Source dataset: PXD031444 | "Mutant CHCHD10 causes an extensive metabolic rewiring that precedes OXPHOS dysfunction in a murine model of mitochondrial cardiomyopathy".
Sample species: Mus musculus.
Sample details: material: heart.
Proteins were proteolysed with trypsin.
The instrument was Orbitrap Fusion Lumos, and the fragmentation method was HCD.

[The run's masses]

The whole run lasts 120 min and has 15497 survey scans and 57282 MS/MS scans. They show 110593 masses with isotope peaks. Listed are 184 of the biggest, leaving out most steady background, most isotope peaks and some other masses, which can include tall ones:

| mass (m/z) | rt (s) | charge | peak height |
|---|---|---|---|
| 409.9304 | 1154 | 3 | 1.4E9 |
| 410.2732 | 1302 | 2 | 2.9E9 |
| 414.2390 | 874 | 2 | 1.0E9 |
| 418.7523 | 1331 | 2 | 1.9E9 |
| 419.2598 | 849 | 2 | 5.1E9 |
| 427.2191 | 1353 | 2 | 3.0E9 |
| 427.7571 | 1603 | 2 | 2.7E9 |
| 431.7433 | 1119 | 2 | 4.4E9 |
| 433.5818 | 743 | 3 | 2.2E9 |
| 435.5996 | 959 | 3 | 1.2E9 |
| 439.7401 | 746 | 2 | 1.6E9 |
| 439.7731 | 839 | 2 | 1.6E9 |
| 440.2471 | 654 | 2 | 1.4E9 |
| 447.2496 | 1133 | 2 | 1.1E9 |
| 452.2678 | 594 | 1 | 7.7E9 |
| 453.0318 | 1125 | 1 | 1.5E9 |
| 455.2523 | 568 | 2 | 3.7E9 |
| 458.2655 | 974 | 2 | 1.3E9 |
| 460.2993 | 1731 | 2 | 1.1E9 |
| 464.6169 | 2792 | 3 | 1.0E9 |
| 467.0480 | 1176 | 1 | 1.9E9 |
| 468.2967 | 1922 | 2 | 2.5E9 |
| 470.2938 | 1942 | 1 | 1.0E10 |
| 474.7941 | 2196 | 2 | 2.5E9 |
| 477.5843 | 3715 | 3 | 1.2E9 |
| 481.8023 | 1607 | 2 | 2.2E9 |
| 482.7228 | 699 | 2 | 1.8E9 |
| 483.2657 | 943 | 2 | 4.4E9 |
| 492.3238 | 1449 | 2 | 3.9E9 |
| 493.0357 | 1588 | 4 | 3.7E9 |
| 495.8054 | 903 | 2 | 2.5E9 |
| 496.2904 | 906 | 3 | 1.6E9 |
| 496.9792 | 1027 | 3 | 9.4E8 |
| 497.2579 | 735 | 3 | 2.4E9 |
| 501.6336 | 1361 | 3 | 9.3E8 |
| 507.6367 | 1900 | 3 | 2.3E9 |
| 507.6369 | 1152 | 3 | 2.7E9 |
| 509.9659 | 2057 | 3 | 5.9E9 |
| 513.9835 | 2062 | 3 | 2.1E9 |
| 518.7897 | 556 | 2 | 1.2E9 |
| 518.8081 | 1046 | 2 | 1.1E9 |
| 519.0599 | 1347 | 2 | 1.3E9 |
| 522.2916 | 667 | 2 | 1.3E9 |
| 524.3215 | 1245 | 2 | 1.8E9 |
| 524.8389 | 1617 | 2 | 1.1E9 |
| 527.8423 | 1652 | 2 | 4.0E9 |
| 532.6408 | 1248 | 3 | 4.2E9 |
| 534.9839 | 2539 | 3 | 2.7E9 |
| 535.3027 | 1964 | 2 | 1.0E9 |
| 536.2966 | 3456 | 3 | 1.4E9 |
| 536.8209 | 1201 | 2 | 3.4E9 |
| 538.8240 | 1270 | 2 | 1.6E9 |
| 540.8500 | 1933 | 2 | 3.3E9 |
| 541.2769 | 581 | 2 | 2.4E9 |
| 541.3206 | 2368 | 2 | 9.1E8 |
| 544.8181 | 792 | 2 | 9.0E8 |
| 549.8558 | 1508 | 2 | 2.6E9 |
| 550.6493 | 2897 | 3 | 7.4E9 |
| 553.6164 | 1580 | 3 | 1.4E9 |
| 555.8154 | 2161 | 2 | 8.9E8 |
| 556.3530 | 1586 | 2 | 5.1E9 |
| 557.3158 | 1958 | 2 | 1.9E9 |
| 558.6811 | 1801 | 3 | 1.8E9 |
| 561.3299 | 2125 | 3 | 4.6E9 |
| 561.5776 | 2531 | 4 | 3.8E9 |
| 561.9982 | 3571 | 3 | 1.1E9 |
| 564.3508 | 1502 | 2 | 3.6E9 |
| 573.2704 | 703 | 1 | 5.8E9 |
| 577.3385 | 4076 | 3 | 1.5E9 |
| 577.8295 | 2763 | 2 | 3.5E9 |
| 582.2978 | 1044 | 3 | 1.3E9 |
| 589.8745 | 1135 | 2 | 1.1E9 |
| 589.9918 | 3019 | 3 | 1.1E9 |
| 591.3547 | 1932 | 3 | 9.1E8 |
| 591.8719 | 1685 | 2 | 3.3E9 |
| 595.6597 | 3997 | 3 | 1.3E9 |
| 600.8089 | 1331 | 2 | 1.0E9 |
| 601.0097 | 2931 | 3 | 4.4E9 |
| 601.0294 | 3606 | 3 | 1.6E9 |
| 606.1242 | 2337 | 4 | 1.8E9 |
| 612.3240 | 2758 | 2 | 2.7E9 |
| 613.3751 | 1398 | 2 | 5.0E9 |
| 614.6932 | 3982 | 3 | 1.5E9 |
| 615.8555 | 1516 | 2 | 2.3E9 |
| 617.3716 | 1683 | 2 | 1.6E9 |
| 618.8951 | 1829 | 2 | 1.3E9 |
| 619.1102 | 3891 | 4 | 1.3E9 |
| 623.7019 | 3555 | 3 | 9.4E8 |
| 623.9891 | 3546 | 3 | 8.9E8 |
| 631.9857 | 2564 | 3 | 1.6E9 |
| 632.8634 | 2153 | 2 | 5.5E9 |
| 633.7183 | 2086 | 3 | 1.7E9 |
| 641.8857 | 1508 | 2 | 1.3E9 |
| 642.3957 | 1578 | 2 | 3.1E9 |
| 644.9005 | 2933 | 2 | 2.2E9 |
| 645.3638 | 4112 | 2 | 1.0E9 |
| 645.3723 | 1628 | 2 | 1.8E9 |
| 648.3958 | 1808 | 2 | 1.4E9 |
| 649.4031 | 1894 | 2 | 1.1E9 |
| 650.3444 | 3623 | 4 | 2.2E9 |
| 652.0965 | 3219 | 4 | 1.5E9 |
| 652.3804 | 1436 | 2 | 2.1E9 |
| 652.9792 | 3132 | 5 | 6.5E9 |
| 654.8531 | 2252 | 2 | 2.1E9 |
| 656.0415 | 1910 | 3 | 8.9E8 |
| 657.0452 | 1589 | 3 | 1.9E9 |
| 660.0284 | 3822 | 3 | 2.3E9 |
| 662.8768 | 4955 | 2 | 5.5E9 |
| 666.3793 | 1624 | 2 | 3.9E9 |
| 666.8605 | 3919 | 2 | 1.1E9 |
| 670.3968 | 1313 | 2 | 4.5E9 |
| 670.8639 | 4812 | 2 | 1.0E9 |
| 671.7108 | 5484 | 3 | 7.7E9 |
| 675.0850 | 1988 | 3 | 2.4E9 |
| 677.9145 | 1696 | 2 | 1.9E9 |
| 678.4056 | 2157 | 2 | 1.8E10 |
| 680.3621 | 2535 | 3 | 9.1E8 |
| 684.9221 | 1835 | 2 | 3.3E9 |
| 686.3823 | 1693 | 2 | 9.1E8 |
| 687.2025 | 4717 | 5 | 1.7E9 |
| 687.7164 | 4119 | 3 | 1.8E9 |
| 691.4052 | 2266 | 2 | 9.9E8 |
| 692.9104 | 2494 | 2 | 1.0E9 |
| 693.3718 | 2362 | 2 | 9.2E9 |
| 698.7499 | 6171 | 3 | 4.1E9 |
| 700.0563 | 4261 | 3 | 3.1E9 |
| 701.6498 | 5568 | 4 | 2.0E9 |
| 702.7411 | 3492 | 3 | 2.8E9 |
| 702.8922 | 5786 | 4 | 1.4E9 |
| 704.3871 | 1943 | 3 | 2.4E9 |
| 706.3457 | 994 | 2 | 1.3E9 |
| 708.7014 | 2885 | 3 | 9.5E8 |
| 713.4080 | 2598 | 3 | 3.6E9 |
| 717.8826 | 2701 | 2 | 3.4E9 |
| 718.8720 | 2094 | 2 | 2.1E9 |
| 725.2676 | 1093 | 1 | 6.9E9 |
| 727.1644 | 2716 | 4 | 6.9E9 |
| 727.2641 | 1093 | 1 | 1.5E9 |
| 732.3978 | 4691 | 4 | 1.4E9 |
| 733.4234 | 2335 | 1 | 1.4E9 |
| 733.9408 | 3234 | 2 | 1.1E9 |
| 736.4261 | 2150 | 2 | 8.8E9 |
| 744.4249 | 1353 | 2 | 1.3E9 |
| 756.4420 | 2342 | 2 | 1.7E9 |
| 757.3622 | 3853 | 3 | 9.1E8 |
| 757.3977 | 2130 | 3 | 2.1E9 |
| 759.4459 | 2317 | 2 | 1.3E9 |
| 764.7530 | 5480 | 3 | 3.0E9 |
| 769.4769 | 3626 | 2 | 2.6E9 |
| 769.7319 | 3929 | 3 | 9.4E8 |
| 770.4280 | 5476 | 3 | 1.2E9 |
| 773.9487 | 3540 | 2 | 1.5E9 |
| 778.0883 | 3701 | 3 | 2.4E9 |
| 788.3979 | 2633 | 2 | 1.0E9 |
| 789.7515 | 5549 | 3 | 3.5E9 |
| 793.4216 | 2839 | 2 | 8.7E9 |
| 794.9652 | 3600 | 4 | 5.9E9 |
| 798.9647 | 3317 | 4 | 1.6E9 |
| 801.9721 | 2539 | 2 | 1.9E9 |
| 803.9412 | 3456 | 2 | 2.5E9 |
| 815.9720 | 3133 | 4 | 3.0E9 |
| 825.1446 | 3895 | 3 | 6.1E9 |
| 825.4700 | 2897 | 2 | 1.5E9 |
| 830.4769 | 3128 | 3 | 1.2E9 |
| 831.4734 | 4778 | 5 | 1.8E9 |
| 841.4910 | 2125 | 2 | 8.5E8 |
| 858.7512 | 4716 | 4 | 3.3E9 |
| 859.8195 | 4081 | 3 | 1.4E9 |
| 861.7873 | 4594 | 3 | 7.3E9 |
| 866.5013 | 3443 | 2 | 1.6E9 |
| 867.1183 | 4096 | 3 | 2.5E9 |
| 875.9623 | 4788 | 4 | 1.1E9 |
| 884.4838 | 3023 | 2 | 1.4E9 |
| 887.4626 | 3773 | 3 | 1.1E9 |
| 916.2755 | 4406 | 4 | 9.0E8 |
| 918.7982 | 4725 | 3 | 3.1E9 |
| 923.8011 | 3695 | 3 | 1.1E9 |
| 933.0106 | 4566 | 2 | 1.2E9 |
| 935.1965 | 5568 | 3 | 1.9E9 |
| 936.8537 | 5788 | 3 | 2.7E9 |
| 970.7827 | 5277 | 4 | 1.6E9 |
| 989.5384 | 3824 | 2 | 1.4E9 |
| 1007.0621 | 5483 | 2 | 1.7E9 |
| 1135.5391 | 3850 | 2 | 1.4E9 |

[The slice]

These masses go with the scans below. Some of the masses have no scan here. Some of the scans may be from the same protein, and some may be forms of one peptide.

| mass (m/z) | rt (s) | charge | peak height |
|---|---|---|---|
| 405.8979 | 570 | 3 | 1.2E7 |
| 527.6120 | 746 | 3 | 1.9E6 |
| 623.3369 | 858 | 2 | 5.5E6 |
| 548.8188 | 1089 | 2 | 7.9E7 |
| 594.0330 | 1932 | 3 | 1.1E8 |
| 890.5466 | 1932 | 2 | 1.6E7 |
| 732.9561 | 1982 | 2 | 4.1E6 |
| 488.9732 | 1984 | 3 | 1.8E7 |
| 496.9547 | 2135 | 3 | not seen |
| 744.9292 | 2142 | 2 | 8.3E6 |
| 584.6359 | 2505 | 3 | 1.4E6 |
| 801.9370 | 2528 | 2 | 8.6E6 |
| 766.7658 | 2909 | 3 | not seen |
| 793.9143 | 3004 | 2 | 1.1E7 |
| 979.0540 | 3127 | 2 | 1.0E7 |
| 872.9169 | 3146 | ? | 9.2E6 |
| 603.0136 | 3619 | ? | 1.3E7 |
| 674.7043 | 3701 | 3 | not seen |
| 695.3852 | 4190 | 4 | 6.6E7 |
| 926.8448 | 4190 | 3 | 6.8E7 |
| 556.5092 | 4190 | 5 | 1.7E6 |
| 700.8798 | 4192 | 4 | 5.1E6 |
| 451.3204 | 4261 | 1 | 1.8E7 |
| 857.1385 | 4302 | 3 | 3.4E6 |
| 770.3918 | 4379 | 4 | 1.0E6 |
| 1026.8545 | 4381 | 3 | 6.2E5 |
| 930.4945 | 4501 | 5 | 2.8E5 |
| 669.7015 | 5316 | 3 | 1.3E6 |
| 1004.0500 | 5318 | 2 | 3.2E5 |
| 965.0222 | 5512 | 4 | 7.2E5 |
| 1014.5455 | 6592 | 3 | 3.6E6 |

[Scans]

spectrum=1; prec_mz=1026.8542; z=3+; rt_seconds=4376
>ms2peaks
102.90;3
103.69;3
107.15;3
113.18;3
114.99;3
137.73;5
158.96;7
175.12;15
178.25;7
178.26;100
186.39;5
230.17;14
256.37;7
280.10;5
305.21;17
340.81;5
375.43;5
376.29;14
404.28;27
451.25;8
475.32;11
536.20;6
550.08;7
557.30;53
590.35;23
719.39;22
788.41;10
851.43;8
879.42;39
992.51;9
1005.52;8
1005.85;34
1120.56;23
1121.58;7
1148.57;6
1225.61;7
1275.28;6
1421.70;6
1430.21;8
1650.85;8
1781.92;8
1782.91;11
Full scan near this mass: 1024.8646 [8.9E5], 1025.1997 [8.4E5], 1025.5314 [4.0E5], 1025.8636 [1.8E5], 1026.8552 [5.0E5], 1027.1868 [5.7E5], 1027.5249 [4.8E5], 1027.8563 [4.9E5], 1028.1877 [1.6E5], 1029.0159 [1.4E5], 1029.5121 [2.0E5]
Candidates, best first:
#1 (+304.21)-VADEC(+57.02)IQIMGGM(+15.99)GFMK(+304.21)EPGVER [about even]
#2 (+304.21)-VADEC(+57.02)IQIMGGMGFM(+15.99)K(+304.21)EPGVER [less likely]
#3 (+304.21)-VADEC(+57.02)IQIM(+15.99)GGMGFMK(+304.21)EPGVER [less likely]
Too few site-determining ions to place the modification firmly.
Annotation, taking the likeliest candidate:
y5	557.30
b5	879.42
b1	404.28
b3	590.35
b7	1120.56
b4	719.39
intact tag	305.21
y1	175.12
a1	376.29
b2	475.32
b6	992.51
y13-CH4SO	1650.85
a5	851.43
precursor-CH4SO 3+	1005.52
b10	1421.70

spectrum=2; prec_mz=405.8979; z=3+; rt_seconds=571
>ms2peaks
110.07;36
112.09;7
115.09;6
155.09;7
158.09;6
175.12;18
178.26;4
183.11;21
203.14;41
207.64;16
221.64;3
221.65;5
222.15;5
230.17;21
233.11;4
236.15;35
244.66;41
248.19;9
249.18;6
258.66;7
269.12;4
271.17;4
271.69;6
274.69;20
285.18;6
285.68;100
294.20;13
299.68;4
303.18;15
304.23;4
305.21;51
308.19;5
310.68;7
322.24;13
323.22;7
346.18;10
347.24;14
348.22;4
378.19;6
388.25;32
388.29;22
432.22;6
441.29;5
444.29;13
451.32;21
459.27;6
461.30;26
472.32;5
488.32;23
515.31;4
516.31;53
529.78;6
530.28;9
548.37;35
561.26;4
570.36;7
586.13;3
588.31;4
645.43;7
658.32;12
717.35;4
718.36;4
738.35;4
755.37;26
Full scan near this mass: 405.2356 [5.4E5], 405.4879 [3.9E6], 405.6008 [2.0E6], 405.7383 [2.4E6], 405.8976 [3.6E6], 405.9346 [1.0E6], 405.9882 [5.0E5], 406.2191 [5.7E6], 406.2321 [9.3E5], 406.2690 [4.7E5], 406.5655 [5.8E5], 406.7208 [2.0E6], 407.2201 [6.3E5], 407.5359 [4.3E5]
Candidates, best first:
#1 (+304.21)-RPPEEQR [highly likely]
Annotation:
intact tag	305.21
y6	755.37
y1	175.12
y2	303.18
y5	658.32
imm R-NH3	112.09
y1-NH3	158.09
y6 2+	378.19
y3	432.22
y4	561.26
y6-NH3	738.35
b2-NH3 2+	271.17

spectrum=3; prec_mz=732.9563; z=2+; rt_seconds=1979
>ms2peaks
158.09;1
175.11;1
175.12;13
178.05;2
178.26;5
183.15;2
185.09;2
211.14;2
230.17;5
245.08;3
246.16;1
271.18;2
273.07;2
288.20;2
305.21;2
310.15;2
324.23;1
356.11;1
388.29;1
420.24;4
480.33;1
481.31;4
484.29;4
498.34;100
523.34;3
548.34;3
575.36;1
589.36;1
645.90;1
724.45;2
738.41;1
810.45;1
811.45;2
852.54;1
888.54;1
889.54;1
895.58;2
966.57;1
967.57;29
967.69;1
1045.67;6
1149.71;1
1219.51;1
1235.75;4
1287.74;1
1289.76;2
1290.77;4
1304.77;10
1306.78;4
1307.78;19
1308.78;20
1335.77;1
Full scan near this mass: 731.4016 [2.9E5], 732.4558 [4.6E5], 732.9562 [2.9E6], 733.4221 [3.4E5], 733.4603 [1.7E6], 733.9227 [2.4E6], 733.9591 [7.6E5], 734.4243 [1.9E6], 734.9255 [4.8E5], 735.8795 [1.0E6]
Candidates, best first:
#1 (+304.21)-DK(+304.21)DPILR [highly likely]
Annotation:
y4	498.34
b3	967.57
y1	175.12
y6	1045.67
y4-NH3	481.31
b1	420.24
y6 2+	523.34
int(K(+304.21)D)	548.34
int(PI)	211.14
y2-NH3	271.18
precursor-NH3 2+	724.45
int(PI-CO)	183.15
intact tag	305.21
y2	288.20
b5 2+	589.36
b2	852.54
b6 2+	645.90
int(PIL)	324.23
y1-NH3	158.09
y4-H2O	480.33

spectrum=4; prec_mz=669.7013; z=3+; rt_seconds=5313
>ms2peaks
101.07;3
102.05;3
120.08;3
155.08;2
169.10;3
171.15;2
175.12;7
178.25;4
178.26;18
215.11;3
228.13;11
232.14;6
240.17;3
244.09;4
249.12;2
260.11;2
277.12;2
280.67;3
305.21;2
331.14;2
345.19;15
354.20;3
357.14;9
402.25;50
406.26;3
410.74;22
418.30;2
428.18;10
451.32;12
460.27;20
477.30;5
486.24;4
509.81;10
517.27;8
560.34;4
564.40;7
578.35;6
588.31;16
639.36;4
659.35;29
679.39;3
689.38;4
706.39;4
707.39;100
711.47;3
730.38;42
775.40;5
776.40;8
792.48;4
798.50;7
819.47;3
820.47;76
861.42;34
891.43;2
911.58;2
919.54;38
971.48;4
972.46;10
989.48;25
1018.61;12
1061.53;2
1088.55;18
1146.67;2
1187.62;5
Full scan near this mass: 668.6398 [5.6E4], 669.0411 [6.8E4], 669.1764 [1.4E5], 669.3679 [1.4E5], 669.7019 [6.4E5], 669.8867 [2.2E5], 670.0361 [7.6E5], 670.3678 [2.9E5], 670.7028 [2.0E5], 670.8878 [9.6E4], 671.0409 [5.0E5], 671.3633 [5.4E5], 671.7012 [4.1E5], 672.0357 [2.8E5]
Candidates, best first:
#1 (+304.21)-TATEIVVQMAAAN(+0.98)GIGR [almost certain]
Annotation:
b4	707.39
b5	820.47
y4	402.25
y8	730.38
b6	919.54
y9	861.42
y7	659.35
y10	989.48
y11	1088.55
y6	588.31
b7	1018.61
int(VQ)	228.13
y10-NH3	972.46
y5	517.27
y1	175.12
b3	578.35
y2	232.14
y12	1187.62
b2	477.30
b3-H2O	560.34
int(AN(+0.98)G)	244.09
a5	792.48
b4-H2O	689.38
b1	406.26
imm E	102.05
imm Q	101.07
a4	679.39
y2-NH3	215.11
int(QM)	260.11
intact tag	305.21
b8	1146.67
int(QMA)	331.14

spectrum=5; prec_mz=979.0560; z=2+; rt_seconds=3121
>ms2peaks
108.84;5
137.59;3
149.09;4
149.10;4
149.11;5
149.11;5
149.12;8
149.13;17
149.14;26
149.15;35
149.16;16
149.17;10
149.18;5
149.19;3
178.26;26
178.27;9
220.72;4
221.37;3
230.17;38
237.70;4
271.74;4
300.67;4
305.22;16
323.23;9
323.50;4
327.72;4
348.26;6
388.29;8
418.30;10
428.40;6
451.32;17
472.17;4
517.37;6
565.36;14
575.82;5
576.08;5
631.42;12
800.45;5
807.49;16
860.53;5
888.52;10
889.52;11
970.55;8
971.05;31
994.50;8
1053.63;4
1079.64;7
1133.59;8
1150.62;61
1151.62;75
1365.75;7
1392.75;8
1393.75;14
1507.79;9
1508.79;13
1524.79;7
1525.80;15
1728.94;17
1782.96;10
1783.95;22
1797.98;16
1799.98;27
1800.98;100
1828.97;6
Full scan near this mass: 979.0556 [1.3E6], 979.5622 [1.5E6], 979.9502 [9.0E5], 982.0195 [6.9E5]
Candidates, best first:
#1 (+304.21)-LGRQEFDLENK(+304.21) [almost certain]
Annotation:
b7 iso1	1151.62
b7	1150.62
y1	451.32
y4	807.49
intact tag	305.22
y2	565.36
b3	631.42
b5 iso1	889.52
b5	888.52
b1	418.30
b7-NH3	1133.59
precursor-NH3 2+	970.55
b9	1392.75
a5	860.53
b7 2+	575.82

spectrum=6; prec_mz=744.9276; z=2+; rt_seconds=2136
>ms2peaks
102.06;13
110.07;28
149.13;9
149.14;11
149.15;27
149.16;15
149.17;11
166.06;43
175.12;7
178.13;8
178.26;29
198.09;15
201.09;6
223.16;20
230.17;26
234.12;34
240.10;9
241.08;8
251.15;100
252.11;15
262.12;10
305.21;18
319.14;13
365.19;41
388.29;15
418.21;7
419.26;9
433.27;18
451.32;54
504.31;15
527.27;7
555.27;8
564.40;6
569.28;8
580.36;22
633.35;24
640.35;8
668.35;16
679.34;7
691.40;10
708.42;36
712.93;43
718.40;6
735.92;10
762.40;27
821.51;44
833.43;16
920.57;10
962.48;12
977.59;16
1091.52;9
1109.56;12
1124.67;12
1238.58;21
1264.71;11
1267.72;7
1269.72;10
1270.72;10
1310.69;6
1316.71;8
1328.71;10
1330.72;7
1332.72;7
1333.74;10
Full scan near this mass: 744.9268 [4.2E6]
Candidates, best first:
#1 IHNFGVIQEK(+304.21) [almost certain]
Annotation:
b2	251.15
y1	451.32
y4	821.51
b3	365.19
y3	708.42
imm H	110.07
y2	580.36
a2	223.16
intact tag	305.21
b6	668.35
y6	977.59
imm E	102.06
int(NFG)	319.14
y7	1124.67
y3-NH3	691.40
precursor-H2O 2+	735.92
y5	920.57
b5	569.28
a6	640.35
int(NFGV)	418.21

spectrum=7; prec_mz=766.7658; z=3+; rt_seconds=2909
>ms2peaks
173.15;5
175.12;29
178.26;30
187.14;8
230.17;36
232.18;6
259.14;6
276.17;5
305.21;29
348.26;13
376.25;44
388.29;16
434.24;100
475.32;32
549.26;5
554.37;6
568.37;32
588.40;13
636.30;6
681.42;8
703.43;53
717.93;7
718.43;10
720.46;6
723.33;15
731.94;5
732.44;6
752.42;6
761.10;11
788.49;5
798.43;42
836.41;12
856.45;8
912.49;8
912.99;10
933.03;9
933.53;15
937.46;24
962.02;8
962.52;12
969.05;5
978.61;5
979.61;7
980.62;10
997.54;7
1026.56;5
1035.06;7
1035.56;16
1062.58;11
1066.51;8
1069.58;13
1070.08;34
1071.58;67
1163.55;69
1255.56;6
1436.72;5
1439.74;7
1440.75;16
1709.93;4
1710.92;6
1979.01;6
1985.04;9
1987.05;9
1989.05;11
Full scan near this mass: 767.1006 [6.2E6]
Candidates, best first:
#1 (+304.21)-AVLDK(+304.21)PETLSSDASTR [almost certain]
Annotation:
y4	434.24
y11	1163.55
b4	703.43
b1	376.25
y12 2+	798.43
b5 2+	568.37
b2	475.32
y1	175.12
intact tag	305.21
y9	937.46
b12 2+ iso1	933.53
y7	723.33
b3	588.40
a1	348.26
y15 2+ iso1	962.52
y8	836.41
b15 2+	1062.58
y14 2+ iso1	912.99
b12 2+	933.03
y10	1066.51
y15 2+	962.02
b7 2+	681.42
y14 2+	912.49
y6	636.30
b8 2+ iso1	732.44
y2-NH3	259.14
b8 2+	731.94
y5	549.26
b9 2+	788.49
y2	276.17

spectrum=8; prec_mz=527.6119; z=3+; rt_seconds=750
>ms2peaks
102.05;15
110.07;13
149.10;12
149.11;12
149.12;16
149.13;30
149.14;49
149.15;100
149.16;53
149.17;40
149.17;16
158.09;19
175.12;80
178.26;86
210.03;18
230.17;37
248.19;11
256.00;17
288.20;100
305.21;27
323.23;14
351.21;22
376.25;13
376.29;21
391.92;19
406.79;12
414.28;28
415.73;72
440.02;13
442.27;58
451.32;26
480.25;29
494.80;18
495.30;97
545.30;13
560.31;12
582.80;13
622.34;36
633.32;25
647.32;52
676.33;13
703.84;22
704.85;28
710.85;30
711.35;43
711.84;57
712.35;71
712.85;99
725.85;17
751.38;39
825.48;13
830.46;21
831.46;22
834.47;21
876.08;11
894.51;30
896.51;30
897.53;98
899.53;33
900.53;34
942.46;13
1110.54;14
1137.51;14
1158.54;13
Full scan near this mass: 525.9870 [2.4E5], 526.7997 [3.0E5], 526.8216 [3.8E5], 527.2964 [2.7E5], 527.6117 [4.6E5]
Candidates, best first:
#1 (+304.21)-TSEEERQELR [almost certain]
Annotation:
y2	288.20
y1	175.12
y6 2+	415.73
b8 2+	647.32
b4	751.38
b3	622.34
y7 2+	480.25
intact tag	305.21
y5 2+	351.21
y6 iso1	831.46
y6	830.46
y1-NH3	158.09
imm E	102.05
y4	545.30
b7 2+	582.80
y7-NH3	942.46
y9-NH3	1158.54

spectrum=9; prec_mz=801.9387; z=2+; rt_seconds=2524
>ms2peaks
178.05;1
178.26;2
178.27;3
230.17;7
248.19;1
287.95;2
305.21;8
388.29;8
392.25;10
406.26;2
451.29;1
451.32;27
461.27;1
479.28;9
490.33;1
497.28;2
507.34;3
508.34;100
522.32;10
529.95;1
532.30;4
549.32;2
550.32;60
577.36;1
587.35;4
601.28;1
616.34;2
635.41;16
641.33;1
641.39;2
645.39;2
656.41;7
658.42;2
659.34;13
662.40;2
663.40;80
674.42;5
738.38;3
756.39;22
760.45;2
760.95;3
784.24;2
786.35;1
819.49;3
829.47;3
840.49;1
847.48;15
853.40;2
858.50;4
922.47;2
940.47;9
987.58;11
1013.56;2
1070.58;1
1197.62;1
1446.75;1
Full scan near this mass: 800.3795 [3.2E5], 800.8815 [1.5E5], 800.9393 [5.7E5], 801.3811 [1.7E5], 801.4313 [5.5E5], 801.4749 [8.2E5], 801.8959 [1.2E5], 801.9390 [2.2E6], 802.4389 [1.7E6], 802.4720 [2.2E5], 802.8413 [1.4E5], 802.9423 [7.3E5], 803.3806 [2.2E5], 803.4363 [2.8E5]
Candidates, best first:
#1 (+304.21)-SSAIPSPC(+47.98)GK(+304.21) [highly likely]
Annotation:
y2	508.34
b4	663.40
b3	550.32
y1	451.32
y4	756.39
a4	635.41
b6	847.48
y3	659.34
a3	522.32
b1	392.25
y6	940.47
b2	479.28
intact tag	305.21
b3-H2O	532.30
b6-H2O	829.47
a6	819.49
y4-H2O	738.38
y6-H2O	922.47
b5	760.45
b4-H2O	645.39
b2-H2O	461.27
y2-H2O	490.33
y3-H2O	641.33
a2	451.29

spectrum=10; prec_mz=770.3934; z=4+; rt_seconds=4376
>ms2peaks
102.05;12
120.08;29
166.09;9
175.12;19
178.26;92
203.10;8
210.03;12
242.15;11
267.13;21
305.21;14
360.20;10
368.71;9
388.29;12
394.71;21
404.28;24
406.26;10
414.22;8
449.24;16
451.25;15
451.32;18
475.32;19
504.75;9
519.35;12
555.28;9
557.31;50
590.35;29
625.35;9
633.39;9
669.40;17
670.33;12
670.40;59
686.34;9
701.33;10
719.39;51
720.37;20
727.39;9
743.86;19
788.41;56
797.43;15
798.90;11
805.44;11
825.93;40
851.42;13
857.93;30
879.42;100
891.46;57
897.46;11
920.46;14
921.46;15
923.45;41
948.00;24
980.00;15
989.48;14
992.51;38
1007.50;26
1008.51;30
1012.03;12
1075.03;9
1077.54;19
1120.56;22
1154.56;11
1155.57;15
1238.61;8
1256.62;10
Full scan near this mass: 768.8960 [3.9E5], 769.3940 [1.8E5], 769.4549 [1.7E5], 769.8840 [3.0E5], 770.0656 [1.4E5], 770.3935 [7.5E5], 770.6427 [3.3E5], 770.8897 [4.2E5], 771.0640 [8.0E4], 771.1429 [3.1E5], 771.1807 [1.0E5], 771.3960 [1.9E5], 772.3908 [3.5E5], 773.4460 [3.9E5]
Candidates, best first:
#1 (+304.21)-VADEC(+57.02)IQIMGGM(+15.99)GFMK(+304.21)EPGVER [highly likely]
Annotation:
b5	879.42
y14-CH4SO 2+	891.46
b4	719.39
y5	557.31
y14 2+	923.45
y13-CH4SO 2+	825.93
b6	992.51
y13 2+	857.93
imm F	120.08
b3	590.35
b1	404.28
y15-CH4SO 2+	948.00
b7	1120.56
b2	475.32
y1	175.12
y15 2+	980.00
intact tag	305.21
a5	851.42
imm E	102.05
y10 2+	727.39
y6	686.34
y8 2+	625.35

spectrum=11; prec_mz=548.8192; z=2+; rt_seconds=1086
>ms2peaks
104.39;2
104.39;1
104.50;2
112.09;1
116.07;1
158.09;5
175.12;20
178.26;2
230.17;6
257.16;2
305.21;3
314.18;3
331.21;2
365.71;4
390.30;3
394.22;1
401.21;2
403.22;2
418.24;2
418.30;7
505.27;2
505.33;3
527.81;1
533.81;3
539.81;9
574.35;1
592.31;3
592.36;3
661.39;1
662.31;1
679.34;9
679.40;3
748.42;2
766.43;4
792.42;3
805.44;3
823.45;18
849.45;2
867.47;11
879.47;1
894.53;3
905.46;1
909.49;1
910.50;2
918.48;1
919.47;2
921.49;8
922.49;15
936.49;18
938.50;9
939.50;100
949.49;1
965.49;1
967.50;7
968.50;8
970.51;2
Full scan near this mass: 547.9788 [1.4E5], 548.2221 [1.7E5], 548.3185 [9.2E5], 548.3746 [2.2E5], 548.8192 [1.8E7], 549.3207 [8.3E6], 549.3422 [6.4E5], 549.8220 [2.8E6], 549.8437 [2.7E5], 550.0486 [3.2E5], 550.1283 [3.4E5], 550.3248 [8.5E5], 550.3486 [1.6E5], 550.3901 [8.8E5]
Candidates, best first:
#1 (+304.21)-LSSSSGVR [almost certain]
Annotation:
y1	175.12
b6	823.45
y7	679.34
precursor-H2O 2+	539.81
b1	418.30
y1-NH3	158.09
b5	766.43
a1	390.30
b4	679.40
b6-H2O	805.44
intact tag	305.21
b3	592.36
b2	505.33
y6	592.31
y3-NH3	314.18
y2-NH3	257.16
y5	505.27
y4	418.24
y4-NH3	401.21
y3	331.21
b5-H2O	748.42
y7-NH3	662.31
b4-H2O	661.39
imm R-NH3	112.09
b3-H2O	574.35

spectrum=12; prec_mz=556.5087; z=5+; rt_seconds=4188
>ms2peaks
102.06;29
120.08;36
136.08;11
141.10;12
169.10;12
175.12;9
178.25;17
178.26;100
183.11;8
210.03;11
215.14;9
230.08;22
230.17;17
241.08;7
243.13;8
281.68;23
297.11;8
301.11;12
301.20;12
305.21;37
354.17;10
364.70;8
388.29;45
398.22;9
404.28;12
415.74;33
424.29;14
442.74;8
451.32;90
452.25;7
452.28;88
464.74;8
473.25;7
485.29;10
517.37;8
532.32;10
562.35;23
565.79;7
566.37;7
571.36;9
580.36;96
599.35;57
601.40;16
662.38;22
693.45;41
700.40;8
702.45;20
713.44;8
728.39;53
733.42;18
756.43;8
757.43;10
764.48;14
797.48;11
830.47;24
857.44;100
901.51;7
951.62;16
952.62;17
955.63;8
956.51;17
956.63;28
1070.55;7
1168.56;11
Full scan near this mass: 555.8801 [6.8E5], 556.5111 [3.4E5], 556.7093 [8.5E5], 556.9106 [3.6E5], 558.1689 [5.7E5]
Candidates, best first:
#1 (+304.21)-FFEEVNDPAK(+304.21)NDALEK(+304.21) [almost certain]
Annotation:
b4	857.44
y2	580.36
y1	451.32
b1	452.28
b2	599.35
b3	728.39
y3	693.45
intact tag	305.21
imm F	120.08
imm E	102.06
int(PAK(+304.21)ND)	830.47
y2-H2O 2+	281.68
y2-H2O	562.35
int(K(+304.21)ND)	662.38
int(ND)	230.08
int(AK(+304.21)ND)	733.42
b5	956.51
int(PAK(+304.21))	601.40
a1	424.29
y4	764.48
int(PA)	169.10
int(NDA)	301.11
int(PA-CO)	141.10
y9 2+	797.48
a2	571.36
int(LE-CO)	215.14
int(LE)	243.13
y7 2+	713.44
a3	700.40
int(PAK(+304.21)NDA)	901.51
b6	1070.55

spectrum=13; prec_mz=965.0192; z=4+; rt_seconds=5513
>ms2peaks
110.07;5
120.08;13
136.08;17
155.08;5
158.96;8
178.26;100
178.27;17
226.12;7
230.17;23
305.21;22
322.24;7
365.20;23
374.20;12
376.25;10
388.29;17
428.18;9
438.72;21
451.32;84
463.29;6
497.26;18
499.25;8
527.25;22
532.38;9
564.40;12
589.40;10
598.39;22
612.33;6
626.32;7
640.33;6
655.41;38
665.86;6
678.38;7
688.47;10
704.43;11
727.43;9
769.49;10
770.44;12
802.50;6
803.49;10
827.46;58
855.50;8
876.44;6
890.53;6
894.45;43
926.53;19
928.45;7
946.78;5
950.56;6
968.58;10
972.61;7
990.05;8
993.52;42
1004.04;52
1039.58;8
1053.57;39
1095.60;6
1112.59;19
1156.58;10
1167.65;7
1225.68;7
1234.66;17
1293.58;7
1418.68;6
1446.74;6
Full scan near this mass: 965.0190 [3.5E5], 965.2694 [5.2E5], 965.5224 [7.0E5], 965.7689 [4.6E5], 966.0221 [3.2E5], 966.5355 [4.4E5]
Candidates, best first:
#1 (+304.21)-ASNTSEVYFDGVK(+304.21)VPSENVLGEVGDGFK(+304.21) [almost certain]
Annotation:
y1	451.32
y5	827.46
b13 2+	1004.04
b6	894.45
b7	993.52
b14 2+	1053.57
y3	655.41
intact tag	305.21
y2	598.39
int(PSENV)	527.25
y6	926.53
y8	1112.59
imm Y	136.08
imm F	120.08
y4	770.44
int(DGVK(+304.21))	704.43
int(GVK(+304.21)V)	688.47
int(GVK(+304.21))	589.40
b1	376.25
b8	1156.58
int(VK(+304.21))	532.38
int(PSEN)	428.18
b4	678.38
y9	1225.68
b2	463.29
b10	1418.68
b6-H2O	876.44
int(PSENVL)	640.33

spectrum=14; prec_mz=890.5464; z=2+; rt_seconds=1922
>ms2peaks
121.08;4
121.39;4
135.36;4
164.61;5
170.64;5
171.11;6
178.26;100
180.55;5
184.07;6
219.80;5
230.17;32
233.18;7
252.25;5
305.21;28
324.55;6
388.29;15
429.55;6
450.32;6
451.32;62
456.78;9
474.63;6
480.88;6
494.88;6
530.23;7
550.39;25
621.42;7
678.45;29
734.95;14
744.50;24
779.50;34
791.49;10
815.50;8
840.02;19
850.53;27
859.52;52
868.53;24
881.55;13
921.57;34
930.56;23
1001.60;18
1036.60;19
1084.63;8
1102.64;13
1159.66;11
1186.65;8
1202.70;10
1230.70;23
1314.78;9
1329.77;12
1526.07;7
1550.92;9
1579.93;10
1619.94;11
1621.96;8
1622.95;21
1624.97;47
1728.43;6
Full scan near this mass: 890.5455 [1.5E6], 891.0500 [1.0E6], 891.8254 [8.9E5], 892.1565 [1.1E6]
Candidates, best first:
#1 TPIK(+304.21)DAATGAVK(+304.21) [almost certain]
Annotation:
y1	451.32
b5	859.52
y7	921.57
y5	779.50
y4	678.45
intact tag	305.21
y6	850.53
y2	550.39
b4	744.50
b10	1230.70
b6	930.56
y8	1036.60
y11 2+	840.02
b7	1001.60
y9 2+	734.95
b8	1102.64
precursor-H2O 2+	881.55
b11	1329.77
b9	1159.66
y10 2+	791.49
a10	1202.70
b6-H2O 2+	456.78
b8-H2O	1084.63
y3	621.42
a2	171.11

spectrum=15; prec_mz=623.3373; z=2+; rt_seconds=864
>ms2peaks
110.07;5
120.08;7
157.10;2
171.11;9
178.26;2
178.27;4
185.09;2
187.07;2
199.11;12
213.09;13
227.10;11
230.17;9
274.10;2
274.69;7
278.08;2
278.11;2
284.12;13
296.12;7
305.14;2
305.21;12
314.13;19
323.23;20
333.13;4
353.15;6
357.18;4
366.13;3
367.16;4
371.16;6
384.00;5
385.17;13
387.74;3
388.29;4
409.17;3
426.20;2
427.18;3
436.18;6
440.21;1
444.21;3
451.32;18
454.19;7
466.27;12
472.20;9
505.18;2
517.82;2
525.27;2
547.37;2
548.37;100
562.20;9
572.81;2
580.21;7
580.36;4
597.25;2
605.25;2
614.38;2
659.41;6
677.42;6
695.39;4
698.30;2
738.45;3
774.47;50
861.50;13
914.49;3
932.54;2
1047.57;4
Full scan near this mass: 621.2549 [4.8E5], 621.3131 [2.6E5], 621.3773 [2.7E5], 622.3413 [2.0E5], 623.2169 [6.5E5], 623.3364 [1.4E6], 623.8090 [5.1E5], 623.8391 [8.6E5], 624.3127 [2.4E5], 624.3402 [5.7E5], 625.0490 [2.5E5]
Candidates, best first:
#1 TPDASPEPK(+304.21) [almost certain]
Annotation:
y2	548.37
y4	774.47
b3	314.13
y1	451.32
b4	385.17
int(PD)	213.09
int(PDA)	284.12
y5	861.50
b2	199.11
intact tag	305.21
int(PE)	227.10
b5	472.20
a2	171.11
b5-H2O	454.19
b3-H2O	296.12
int(PDAS)	371.16
y3-H2O	659.41
y3	677.42
a4	357.18
y7	1047.57
b4-H2O	367.16
a5	444.21
y4 2+	387.74
int(SP)	185.09
y6	932.54
int(DA)	187.07
y8 2+	572.81
b7	698.30
int(PDASPE)	597.25
int(DAS)	274.10
int(SP-CO)	157.10

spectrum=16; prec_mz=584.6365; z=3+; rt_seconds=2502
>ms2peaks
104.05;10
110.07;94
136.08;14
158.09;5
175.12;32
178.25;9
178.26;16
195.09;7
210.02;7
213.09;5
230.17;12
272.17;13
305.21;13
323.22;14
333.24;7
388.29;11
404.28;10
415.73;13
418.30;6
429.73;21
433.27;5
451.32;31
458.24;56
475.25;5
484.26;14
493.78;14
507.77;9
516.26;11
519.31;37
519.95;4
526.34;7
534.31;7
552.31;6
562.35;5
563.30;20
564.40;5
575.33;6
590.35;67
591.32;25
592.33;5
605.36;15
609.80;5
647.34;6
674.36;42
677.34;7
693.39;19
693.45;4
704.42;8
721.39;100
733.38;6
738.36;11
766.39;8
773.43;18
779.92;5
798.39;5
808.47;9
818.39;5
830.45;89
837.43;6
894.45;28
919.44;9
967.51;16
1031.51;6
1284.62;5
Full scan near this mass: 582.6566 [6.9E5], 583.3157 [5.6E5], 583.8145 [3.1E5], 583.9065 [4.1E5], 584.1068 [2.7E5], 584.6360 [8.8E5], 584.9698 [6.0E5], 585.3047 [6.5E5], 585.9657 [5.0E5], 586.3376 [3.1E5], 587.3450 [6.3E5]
Candidates, best first:
#1 (+304.21)-VDAMHGVM(+15.99)GPYVR [almost certain]
Annotation:
b4	721.39
imm H	110.07
y8-CH4SO	830.45
b3	590.35
b6 2+	458.24
y6-CH4SO	674.36
b2	519.31
y1	175.12
y8	894.45
y5	591.32
b5 2+	429.73
precursor-CH4SO 3+	563.30
a4	693.39
y7-CH4SO	773.43
y9-CH4SO	967.51
y9-CH4SO 2+	484.26
imm Y	136.08
intact tag	305.21
y6	738.36
y9 2+	516.26
imm M	104.05
b1	404.28
b7 2+	507.77
y4	534.31
int(HG)	195.09
y7	837.43
y9	1031.51
y12-CH4SO	1284.62
y1-NH3	158.09
a3	562.35
b9 2+	609.80

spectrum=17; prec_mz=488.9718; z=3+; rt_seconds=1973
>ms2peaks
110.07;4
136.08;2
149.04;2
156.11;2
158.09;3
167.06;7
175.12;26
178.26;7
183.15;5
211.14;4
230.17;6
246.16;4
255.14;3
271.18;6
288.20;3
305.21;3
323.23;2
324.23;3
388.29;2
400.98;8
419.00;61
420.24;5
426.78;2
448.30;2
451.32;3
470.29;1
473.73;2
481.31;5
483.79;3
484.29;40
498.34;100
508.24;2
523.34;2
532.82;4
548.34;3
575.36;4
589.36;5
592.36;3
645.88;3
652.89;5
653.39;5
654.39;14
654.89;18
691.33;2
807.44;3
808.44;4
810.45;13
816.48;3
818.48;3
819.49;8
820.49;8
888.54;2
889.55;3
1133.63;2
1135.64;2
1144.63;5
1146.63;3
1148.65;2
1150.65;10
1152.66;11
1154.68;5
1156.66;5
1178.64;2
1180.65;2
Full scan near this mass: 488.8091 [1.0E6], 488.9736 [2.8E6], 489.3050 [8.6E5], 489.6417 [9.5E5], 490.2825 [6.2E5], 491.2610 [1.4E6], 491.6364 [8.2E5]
The same neutral mass as scan 3, at another charge and at about the same time. The peaks in common include scan 3's b1, b5 2+, y1, y2, y4 and y6 2+.
Candidates, best first:
#1 (+304.21)-DK(+304.21)DPILR [almost certain]
Annotation:
y4	498.34
b3 2+	484.29
y1	175.12
y2-NH3	271.18
b1	420.24
y4-NH3	481.31
b5 2+	589.36
int(PI-CO)	183.15
b4 2+	532.82
int(PI)	211.14
y2	288.20
y1-NH3	158.09
int(PIL)	324.23
intact tag	305.21
int(K(+304.21)D)	548.34
y6 2+	523.34
b2 2+	426.78

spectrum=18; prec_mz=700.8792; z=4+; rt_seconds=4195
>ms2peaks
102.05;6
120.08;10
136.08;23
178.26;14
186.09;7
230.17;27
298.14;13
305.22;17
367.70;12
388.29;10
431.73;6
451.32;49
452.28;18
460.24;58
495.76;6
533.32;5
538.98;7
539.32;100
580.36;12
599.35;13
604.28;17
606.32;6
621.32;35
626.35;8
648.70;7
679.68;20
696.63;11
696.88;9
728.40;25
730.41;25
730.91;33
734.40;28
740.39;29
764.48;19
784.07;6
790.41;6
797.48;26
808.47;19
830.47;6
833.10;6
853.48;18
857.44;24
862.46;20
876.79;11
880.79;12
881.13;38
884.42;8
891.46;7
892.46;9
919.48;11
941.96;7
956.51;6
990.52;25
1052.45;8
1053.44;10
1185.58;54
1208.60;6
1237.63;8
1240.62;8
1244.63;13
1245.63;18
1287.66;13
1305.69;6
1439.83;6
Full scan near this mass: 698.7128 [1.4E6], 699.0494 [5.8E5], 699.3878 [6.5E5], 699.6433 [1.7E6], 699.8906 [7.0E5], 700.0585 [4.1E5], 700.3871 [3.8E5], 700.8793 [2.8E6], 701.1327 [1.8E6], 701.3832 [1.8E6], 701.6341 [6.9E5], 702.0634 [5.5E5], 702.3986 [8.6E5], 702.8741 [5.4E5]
Candidates, best first: not identified

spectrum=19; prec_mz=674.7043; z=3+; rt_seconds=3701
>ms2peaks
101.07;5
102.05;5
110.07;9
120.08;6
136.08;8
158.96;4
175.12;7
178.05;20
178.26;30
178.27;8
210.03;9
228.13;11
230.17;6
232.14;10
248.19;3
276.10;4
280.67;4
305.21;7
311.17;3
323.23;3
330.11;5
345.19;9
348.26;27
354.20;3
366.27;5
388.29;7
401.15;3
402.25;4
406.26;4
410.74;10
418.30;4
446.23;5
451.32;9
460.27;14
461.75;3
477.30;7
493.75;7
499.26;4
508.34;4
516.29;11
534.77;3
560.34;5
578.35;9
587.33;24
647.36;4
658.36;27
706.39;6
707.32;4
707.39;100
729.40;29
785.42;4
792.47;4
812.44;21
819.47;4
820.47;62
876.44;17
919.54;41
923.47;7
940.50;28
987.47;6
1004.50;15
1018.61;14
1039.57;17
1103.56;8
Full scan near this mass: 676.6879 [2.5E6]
Against scan 4, this peptide measures about 15.01 Da heavier. Recurring here: that scan's b3, b4, b5, b6, b7, y1, y2 and y4. Shifted by that mass: scan 4's y9 to 876.44, y10 to 1004.50, y11 to 1103.56.
Candidates, best first:
#1 (+304.21)-TATEIVVQM(+15.99)AAANGIGR [almost certain]
Annotation:
b4	707.39
b5	820.47
b6	919.54
y8	729.40
y10-CH4SO	940.50
y7	658.36
y6	587.33
y9-CH4SO	812.44
y11-CH4SO	1039.57
y9	876.44
y10	1004.50
b7	1018.61
int(VQ)	228.13
y5	516.29
y2	232.14
b3	578.35
y11	1103.56
y1	175.12
intact tag	305.21
b2	477.30
y10-NH3	987.47
b3-H2O	560.34
imm E	102.05
imm Q	101.07
y4	402.25
b1	406.26
int(QM(+15.99))	276.10
y5-NH3	499.26

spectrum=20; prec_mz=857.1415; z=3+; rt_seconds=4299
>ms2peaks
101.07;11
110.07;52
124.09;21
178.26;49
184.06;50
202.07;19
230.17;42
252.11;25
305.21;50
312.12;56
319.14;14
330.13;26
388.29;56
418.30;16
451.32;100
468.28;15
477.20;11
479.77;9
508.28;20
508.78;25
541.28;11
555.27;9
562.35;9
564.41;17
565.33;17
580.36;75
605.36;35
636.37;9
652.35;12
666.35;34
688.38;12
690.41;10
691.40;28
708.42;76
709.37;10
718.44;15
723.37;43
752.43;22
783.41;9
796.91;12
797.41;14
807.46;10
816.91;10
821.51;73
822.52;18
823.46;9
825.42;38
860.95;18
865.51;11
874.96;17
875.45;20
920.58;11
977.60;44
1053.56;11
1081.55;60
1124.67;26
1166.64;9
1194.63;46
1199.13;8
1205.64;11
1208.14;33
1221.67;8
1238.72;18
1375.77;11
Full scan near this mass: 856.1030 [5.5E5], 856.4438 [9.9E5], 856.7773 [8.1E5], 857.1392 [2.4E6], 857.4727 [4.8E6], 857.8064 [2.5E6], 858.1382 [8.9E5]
Against scan 6, the neutral mass is about 1080.56 Da heavier. The peaks in common include that scan's y1, y2, y3, y4, y5, y6 and y7.
Candidates, best first:
#1 (+304.21)-TQFGDK(+100.02)IHNFGVIQEK(+304.21) [highly likely]
Annotation:
y1	451.32
y3	708.42
y2	580.36
y4	821.51
b6	1081.55
imm H	110.07
intact tag	305.21
b7	1194.63
y6	977.60
b9 2+	723.37
b11 2+	825.42
b8 2+	666.35
y3-NH3	691.40
y7	1124.67
int(HN)	252.11
b12 2+ iso1	875.45
y8	1238.72
b12 2+	874.96
int(NFG)	319.14
b10 2+ iso1	797.41
y9 2+	688.38
b10 2+	796.91
y5	920.58
b6 2+	541.28
y9	1375.77
a6	1053.56
imm Q	101.07
y3-H2O	690.41
b11-NH3 2+	816.91
a7	1166.64
y2-H2O	562.35

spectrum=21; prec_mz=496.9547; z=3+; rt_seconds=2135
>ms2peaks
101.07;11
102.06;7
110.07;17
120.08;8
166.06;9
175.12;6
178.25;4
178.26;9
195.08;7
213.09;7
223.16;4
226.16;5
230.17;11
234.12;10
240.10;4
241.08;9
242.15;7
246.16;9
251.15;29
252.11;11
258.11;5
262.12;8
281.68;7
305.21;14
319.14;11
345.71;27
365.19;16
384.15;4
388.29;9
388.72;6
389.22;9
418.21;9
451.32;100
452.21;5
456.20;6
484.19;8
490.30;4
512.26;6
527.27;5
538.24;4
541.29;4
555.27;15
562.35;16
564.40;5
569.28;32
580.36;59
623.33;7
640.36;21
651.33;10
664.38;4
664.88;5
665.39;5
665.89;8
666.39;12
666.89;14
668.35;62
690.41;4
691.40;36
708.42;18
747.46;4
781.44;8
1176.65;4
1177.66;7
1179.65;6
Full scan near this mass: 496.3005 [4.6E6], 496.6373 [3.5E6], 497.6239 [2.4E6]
Same neutral mass as scan 6, at another charge and at about the same time. Recurring here: that scan's b2, b3, b5, b6, y1, y2 and y3.
Candidates, best first:
#1 IHNFGVIQEK(+304.21) [almost certain]
Annotation:
y1	451.32
b6	668.35
y2	580.36
y3-NH3	691.40
b5	569.28
b2	251.15
y3-H2O 2+	345.71
a6	640.36
y3	708.42
imm H	110.07
y2-H2O	562.35
b3	365.19
intact tag	305.21
int(NFG)	319.14
imm Q	101.07
int(HN)	252.11
int(NF-CO)	234.12
b6-NH3	651.33
int(NFGV)	418.21
imm F	120.08
int(NF)	262.12
b7	781.44
imm E	102.06
int(IQ)	242.15
y2-H2O 2+	281.68
b4	512.26
int(HNFG)	456.20
y1 2+	226.16
int(QE)	258.11
int(QE-H2O)	240.10
a5	541.29
a2	223.16
y3-H2O	690.41

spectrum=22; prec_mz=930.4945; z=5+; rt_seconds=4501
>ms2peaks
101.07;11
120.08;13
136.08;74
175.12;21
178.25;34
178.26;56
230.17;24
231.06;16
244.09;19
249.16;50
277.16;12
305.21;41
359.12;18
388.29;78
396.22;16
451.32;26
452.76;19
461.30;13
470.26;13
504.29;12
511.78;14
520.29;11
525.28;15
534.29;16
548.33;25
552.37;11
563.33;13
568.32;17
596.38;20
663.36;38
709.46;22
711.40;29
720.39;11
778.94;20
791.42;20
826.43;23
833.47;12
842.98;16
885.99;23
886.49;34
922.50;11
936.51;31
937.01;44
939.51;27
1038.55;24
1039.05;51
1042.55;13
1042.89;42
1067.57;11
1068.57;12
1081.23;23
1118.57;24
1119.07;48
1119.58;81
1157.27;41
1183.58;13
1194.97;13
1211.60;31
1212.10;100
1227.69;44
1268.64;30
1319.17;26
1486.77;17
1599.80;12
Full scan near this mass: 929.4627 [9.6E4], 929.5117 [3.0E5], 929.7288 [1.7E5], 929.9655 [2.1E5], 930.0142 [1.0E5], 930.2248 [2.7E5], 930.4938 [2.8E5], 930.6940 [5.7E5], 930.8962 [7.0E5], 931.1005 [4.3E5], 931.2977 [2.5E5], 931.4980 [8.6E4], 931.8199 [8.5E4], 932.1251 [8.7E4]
Candidates, best first:
#1 LYK(+304.21)DDQLLDDGK(+304.21)TLGEC(+57.02)GFTSQTARPQAPATVGLAFR [highly likely]
Annotation:
y21 2+ iso2	1119.58
imm Y	136.08
y20 2+ iso1	1039.05
a2	249.16
y21 2+ iso1	1119.07
y18 2+ iso1	937.01
y12	1227.69
y27 3+ iso1	1042.89
intact tag	305.21
int(K(+304.21)DD)	663.36
y17 2+ iso1	886.49
y18 2+	936.51
y23 2+	1211.60
int(YK(+304.21)D)	711.40
b5	939.51
y21 2+	1118.57
y20 2+	1038.55
int(YK(+304.21)DD)	826.43
y17 2+	885.99
b3	709.46
y1	175.12
int(K(+304.21)DDQ)	791.42
int(DDQ)	359.12
b6 2+	534.29
b6-H2O 2+	525.28
y27 3+	1042.55
b5 2+	470.26
imm F	120.08
y5	563.33
b2	277.16
b6 iso1	1068.57
b6	1067.57
int(DDGK(+304.21))	720.39
imm Q	101.07

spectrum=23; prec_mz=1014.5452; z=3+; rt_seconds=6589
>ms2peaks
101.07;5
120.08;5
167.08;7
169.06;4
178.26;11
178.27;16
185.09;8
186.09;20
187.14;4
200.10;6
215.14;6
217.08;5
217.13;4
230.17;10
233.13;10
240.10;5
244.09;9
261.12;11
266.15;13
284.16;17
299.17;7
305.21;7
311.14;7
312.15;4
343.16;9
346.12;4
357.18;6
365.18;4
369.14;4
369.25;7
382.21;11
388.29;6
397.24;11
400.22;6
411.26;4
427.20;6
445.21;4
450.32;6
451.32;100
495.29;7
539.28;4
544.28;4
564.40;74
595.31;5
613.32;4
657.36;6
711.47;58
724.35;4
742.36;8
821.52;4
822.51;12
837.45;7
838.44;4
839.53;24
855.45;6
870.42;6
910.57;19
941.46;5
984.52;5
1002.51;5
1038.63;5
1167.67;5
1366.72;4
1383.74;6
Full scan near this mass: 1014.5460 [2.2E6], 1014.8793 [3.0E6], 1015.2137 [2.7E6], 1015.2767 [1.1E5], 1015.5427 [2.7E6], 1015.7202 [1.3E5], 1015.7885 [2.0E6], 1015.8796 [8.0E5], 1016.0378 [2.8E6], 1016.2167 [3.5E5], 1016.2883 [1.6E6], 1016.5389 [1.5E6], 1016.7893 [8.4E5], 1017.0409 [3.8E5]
Candidates, best first:
#1 GQLTIDQVFPYPSVLSEEQAQFLK(+304.21) [almost certain]
Annotation:
y1	451.32
y2	564.40
y3	711.47
y4	839.53
b2	186.09
y5	910.57
int(PSV)	284.16
int(PSV-H2O)	266.15
y4-NH3	822.51
b4-H2O	382.21
int(PSVL)	397.24
int(PY)	261.12
int(PY-CO)	233.13
int(DQ)	244.09
int(DQV)	343.16
int(PS)	185.09
b8-H2O	837.45
b3	299.17
b5-H2O	495.29
int(PS-H2O)	167.08
intact tag	305.21
y9	1383.74
int(IDQ)	357.18
b8	855.45
b4	400.22
int(LT)	215.14
int(QA)	200.10
int(PYPSVL)	657.36
imm Q	101.07
imm F	120.08
b9-H2O	984.52
y6	1038.63
int(SE)	217.08
y7	1167.67
y4-H2O	821.52
b2-NH3	169.06
int(PSVLSE)	613.32
int(LT-CO)	187.14
int(PYPS)	445.21
int(SEE)	346.12
int(PYPSV)	544.28
y9-NH3	1366.72

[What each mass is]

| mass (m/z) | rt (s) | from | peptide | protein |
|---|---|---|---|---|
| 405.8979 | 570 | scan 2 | (+304.21)-RPPEEQR | Elob |
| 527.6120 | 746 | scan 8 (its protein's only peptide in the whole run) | (+304.21)-TSEEERQELR | Phactr2 (rests on one peptide) |
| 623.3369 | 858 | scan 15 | TPDASPEPK(+304.21) | Psmd1 |
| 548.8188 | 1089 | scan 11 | (+304.21)-LSSSSGVR | Pgm5 |
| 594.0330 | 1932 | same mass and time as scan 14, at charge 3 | TPIK(+304.21)DAATGAVK(+304.21) | Acadvl |
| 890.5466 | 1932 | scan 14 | TPIK(+304.21)DAATGAVK(+304.21) | Acadvl |
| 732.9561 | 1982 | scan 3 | (+304.21)-DK(+304.21)DPILR | Psmd1 |
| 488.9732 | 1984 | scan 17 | (+304.21)-DK(+304.21)DPILR | Psmd1 |
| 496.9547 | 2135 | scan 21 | IHNFGVIQEK(+304.21) | Acadvl |
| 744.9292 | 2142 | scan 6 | IHNFGVIQEK(+304.21) | Acadvl |
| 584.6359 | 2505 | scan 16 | (+304.21)-VDAMHGVM(+15.99)GPYVR | Pgm5 |
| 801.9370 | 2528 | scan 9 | (+304.21)-SSAIPSPC(+47.98)GK(+304.21) | Acadvl |
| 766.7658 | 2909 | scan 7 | (+304.21)-AVLDK(+304.21)PETLSSDASTR | Acadvl |
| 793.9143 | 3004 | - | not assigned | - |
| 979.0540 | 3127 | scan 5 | (+304.21)-LGRQEFDLENK(+304.21) | Pgm5 |
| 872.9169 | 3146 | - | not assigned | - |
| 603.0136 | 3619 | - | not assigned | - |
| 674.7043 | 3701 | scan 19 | (+304.21)-TATEIVVQM(+15.99)AAANGIGR | Pgm5 |
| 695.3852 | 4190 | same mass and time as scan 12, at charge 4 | (+304.21)-FFEEVNDPAK(+304.21)NDALEK(+304.21) | Acadvl |
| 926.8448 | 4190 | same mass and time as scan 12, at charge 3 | (+304.21)-FFEEVNDPAK(+304.21)NDALEK(+304.21) | Acadvl |
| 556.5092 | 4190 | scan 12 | (+304.21)-FFEEVNDPAK(+304.21)NDALEK(+304.21) | Acadvl |
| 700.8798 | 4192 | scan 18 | not assigned | - |
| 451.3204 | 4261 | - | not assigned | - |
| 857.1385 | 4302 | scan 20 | (+304.21)-TQFGDK(+100.02)IHNFGVIQEK(+304.21) | Acadvl |
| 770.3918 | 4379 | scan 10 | (+304.21)-VADEC(+57.02)IQIMGGM(+15.99)GFMK(+304.21)EPGVER | Acadvl |
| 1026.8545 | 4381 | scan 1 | (+304.21)-VADEC(+57.02)IQIMGGM(+15.99)GFMK(+304.21)EPGVER (site uncertain) | Acadvl |
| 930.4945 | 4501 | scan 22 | LYK(+304.21)DDQLLDDGK(+304.21)TLGEC(+57.02)GFTSQTARPQAPATVGLAFR | Elob |
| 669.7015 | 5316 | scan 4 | (+304.21)-TATEIVVQMAAAN(+0.98)GIGR | Pgm5 |
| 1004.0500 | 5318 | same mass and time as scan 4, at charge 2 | (+304.21)-TATEIVVQMAAAN(+0.98)GIGR | Pgm5 |
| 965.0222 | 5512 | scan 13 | (+304.21)-ASNTSEVYFDGVK(+304.21)VPSENVLGEVGDGFK(+304.21) | Acadvl |
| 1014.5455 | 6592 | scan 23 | GQLTIDQVFPYPSVLSEEQAQFLK(+304.21) | Acadvl |

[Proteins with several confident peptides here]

- Scans 1, 6, 7, 9, 10, 12, 13, 14, 20, 21 and 23: 9 peptides of Very long-chain specific acyl-CoA dehydrogenase, mitochondrial (Acadvl, P50544). These scans cover residues 48-63, 81-104, 113-128, 231-240, 266-277, 305-332, 368-383 and 430-451 of its 656 residues.
- Scans 2 and 22: 2 peptides of Elongin-B (Elob, P62869). These scans cover residues 37-80 of its 118 residues.
- Scans 3, 15 and 17: 2 peptides of 26S proteasome non-ATPase regulatory subunit 1 (Psmd1, Q3TXS7). These scans cover residues 311-319 and 573-579 of its 953 residues.
- Scans 4, 5, 11, 16 and 19: 4 peptides of Phosphoglucomutase-like protein 5 (Pgm5, Q8BZF8). These scans cover residues 74-90, 175-185, 227-239 and 509-516 of its 567 residues.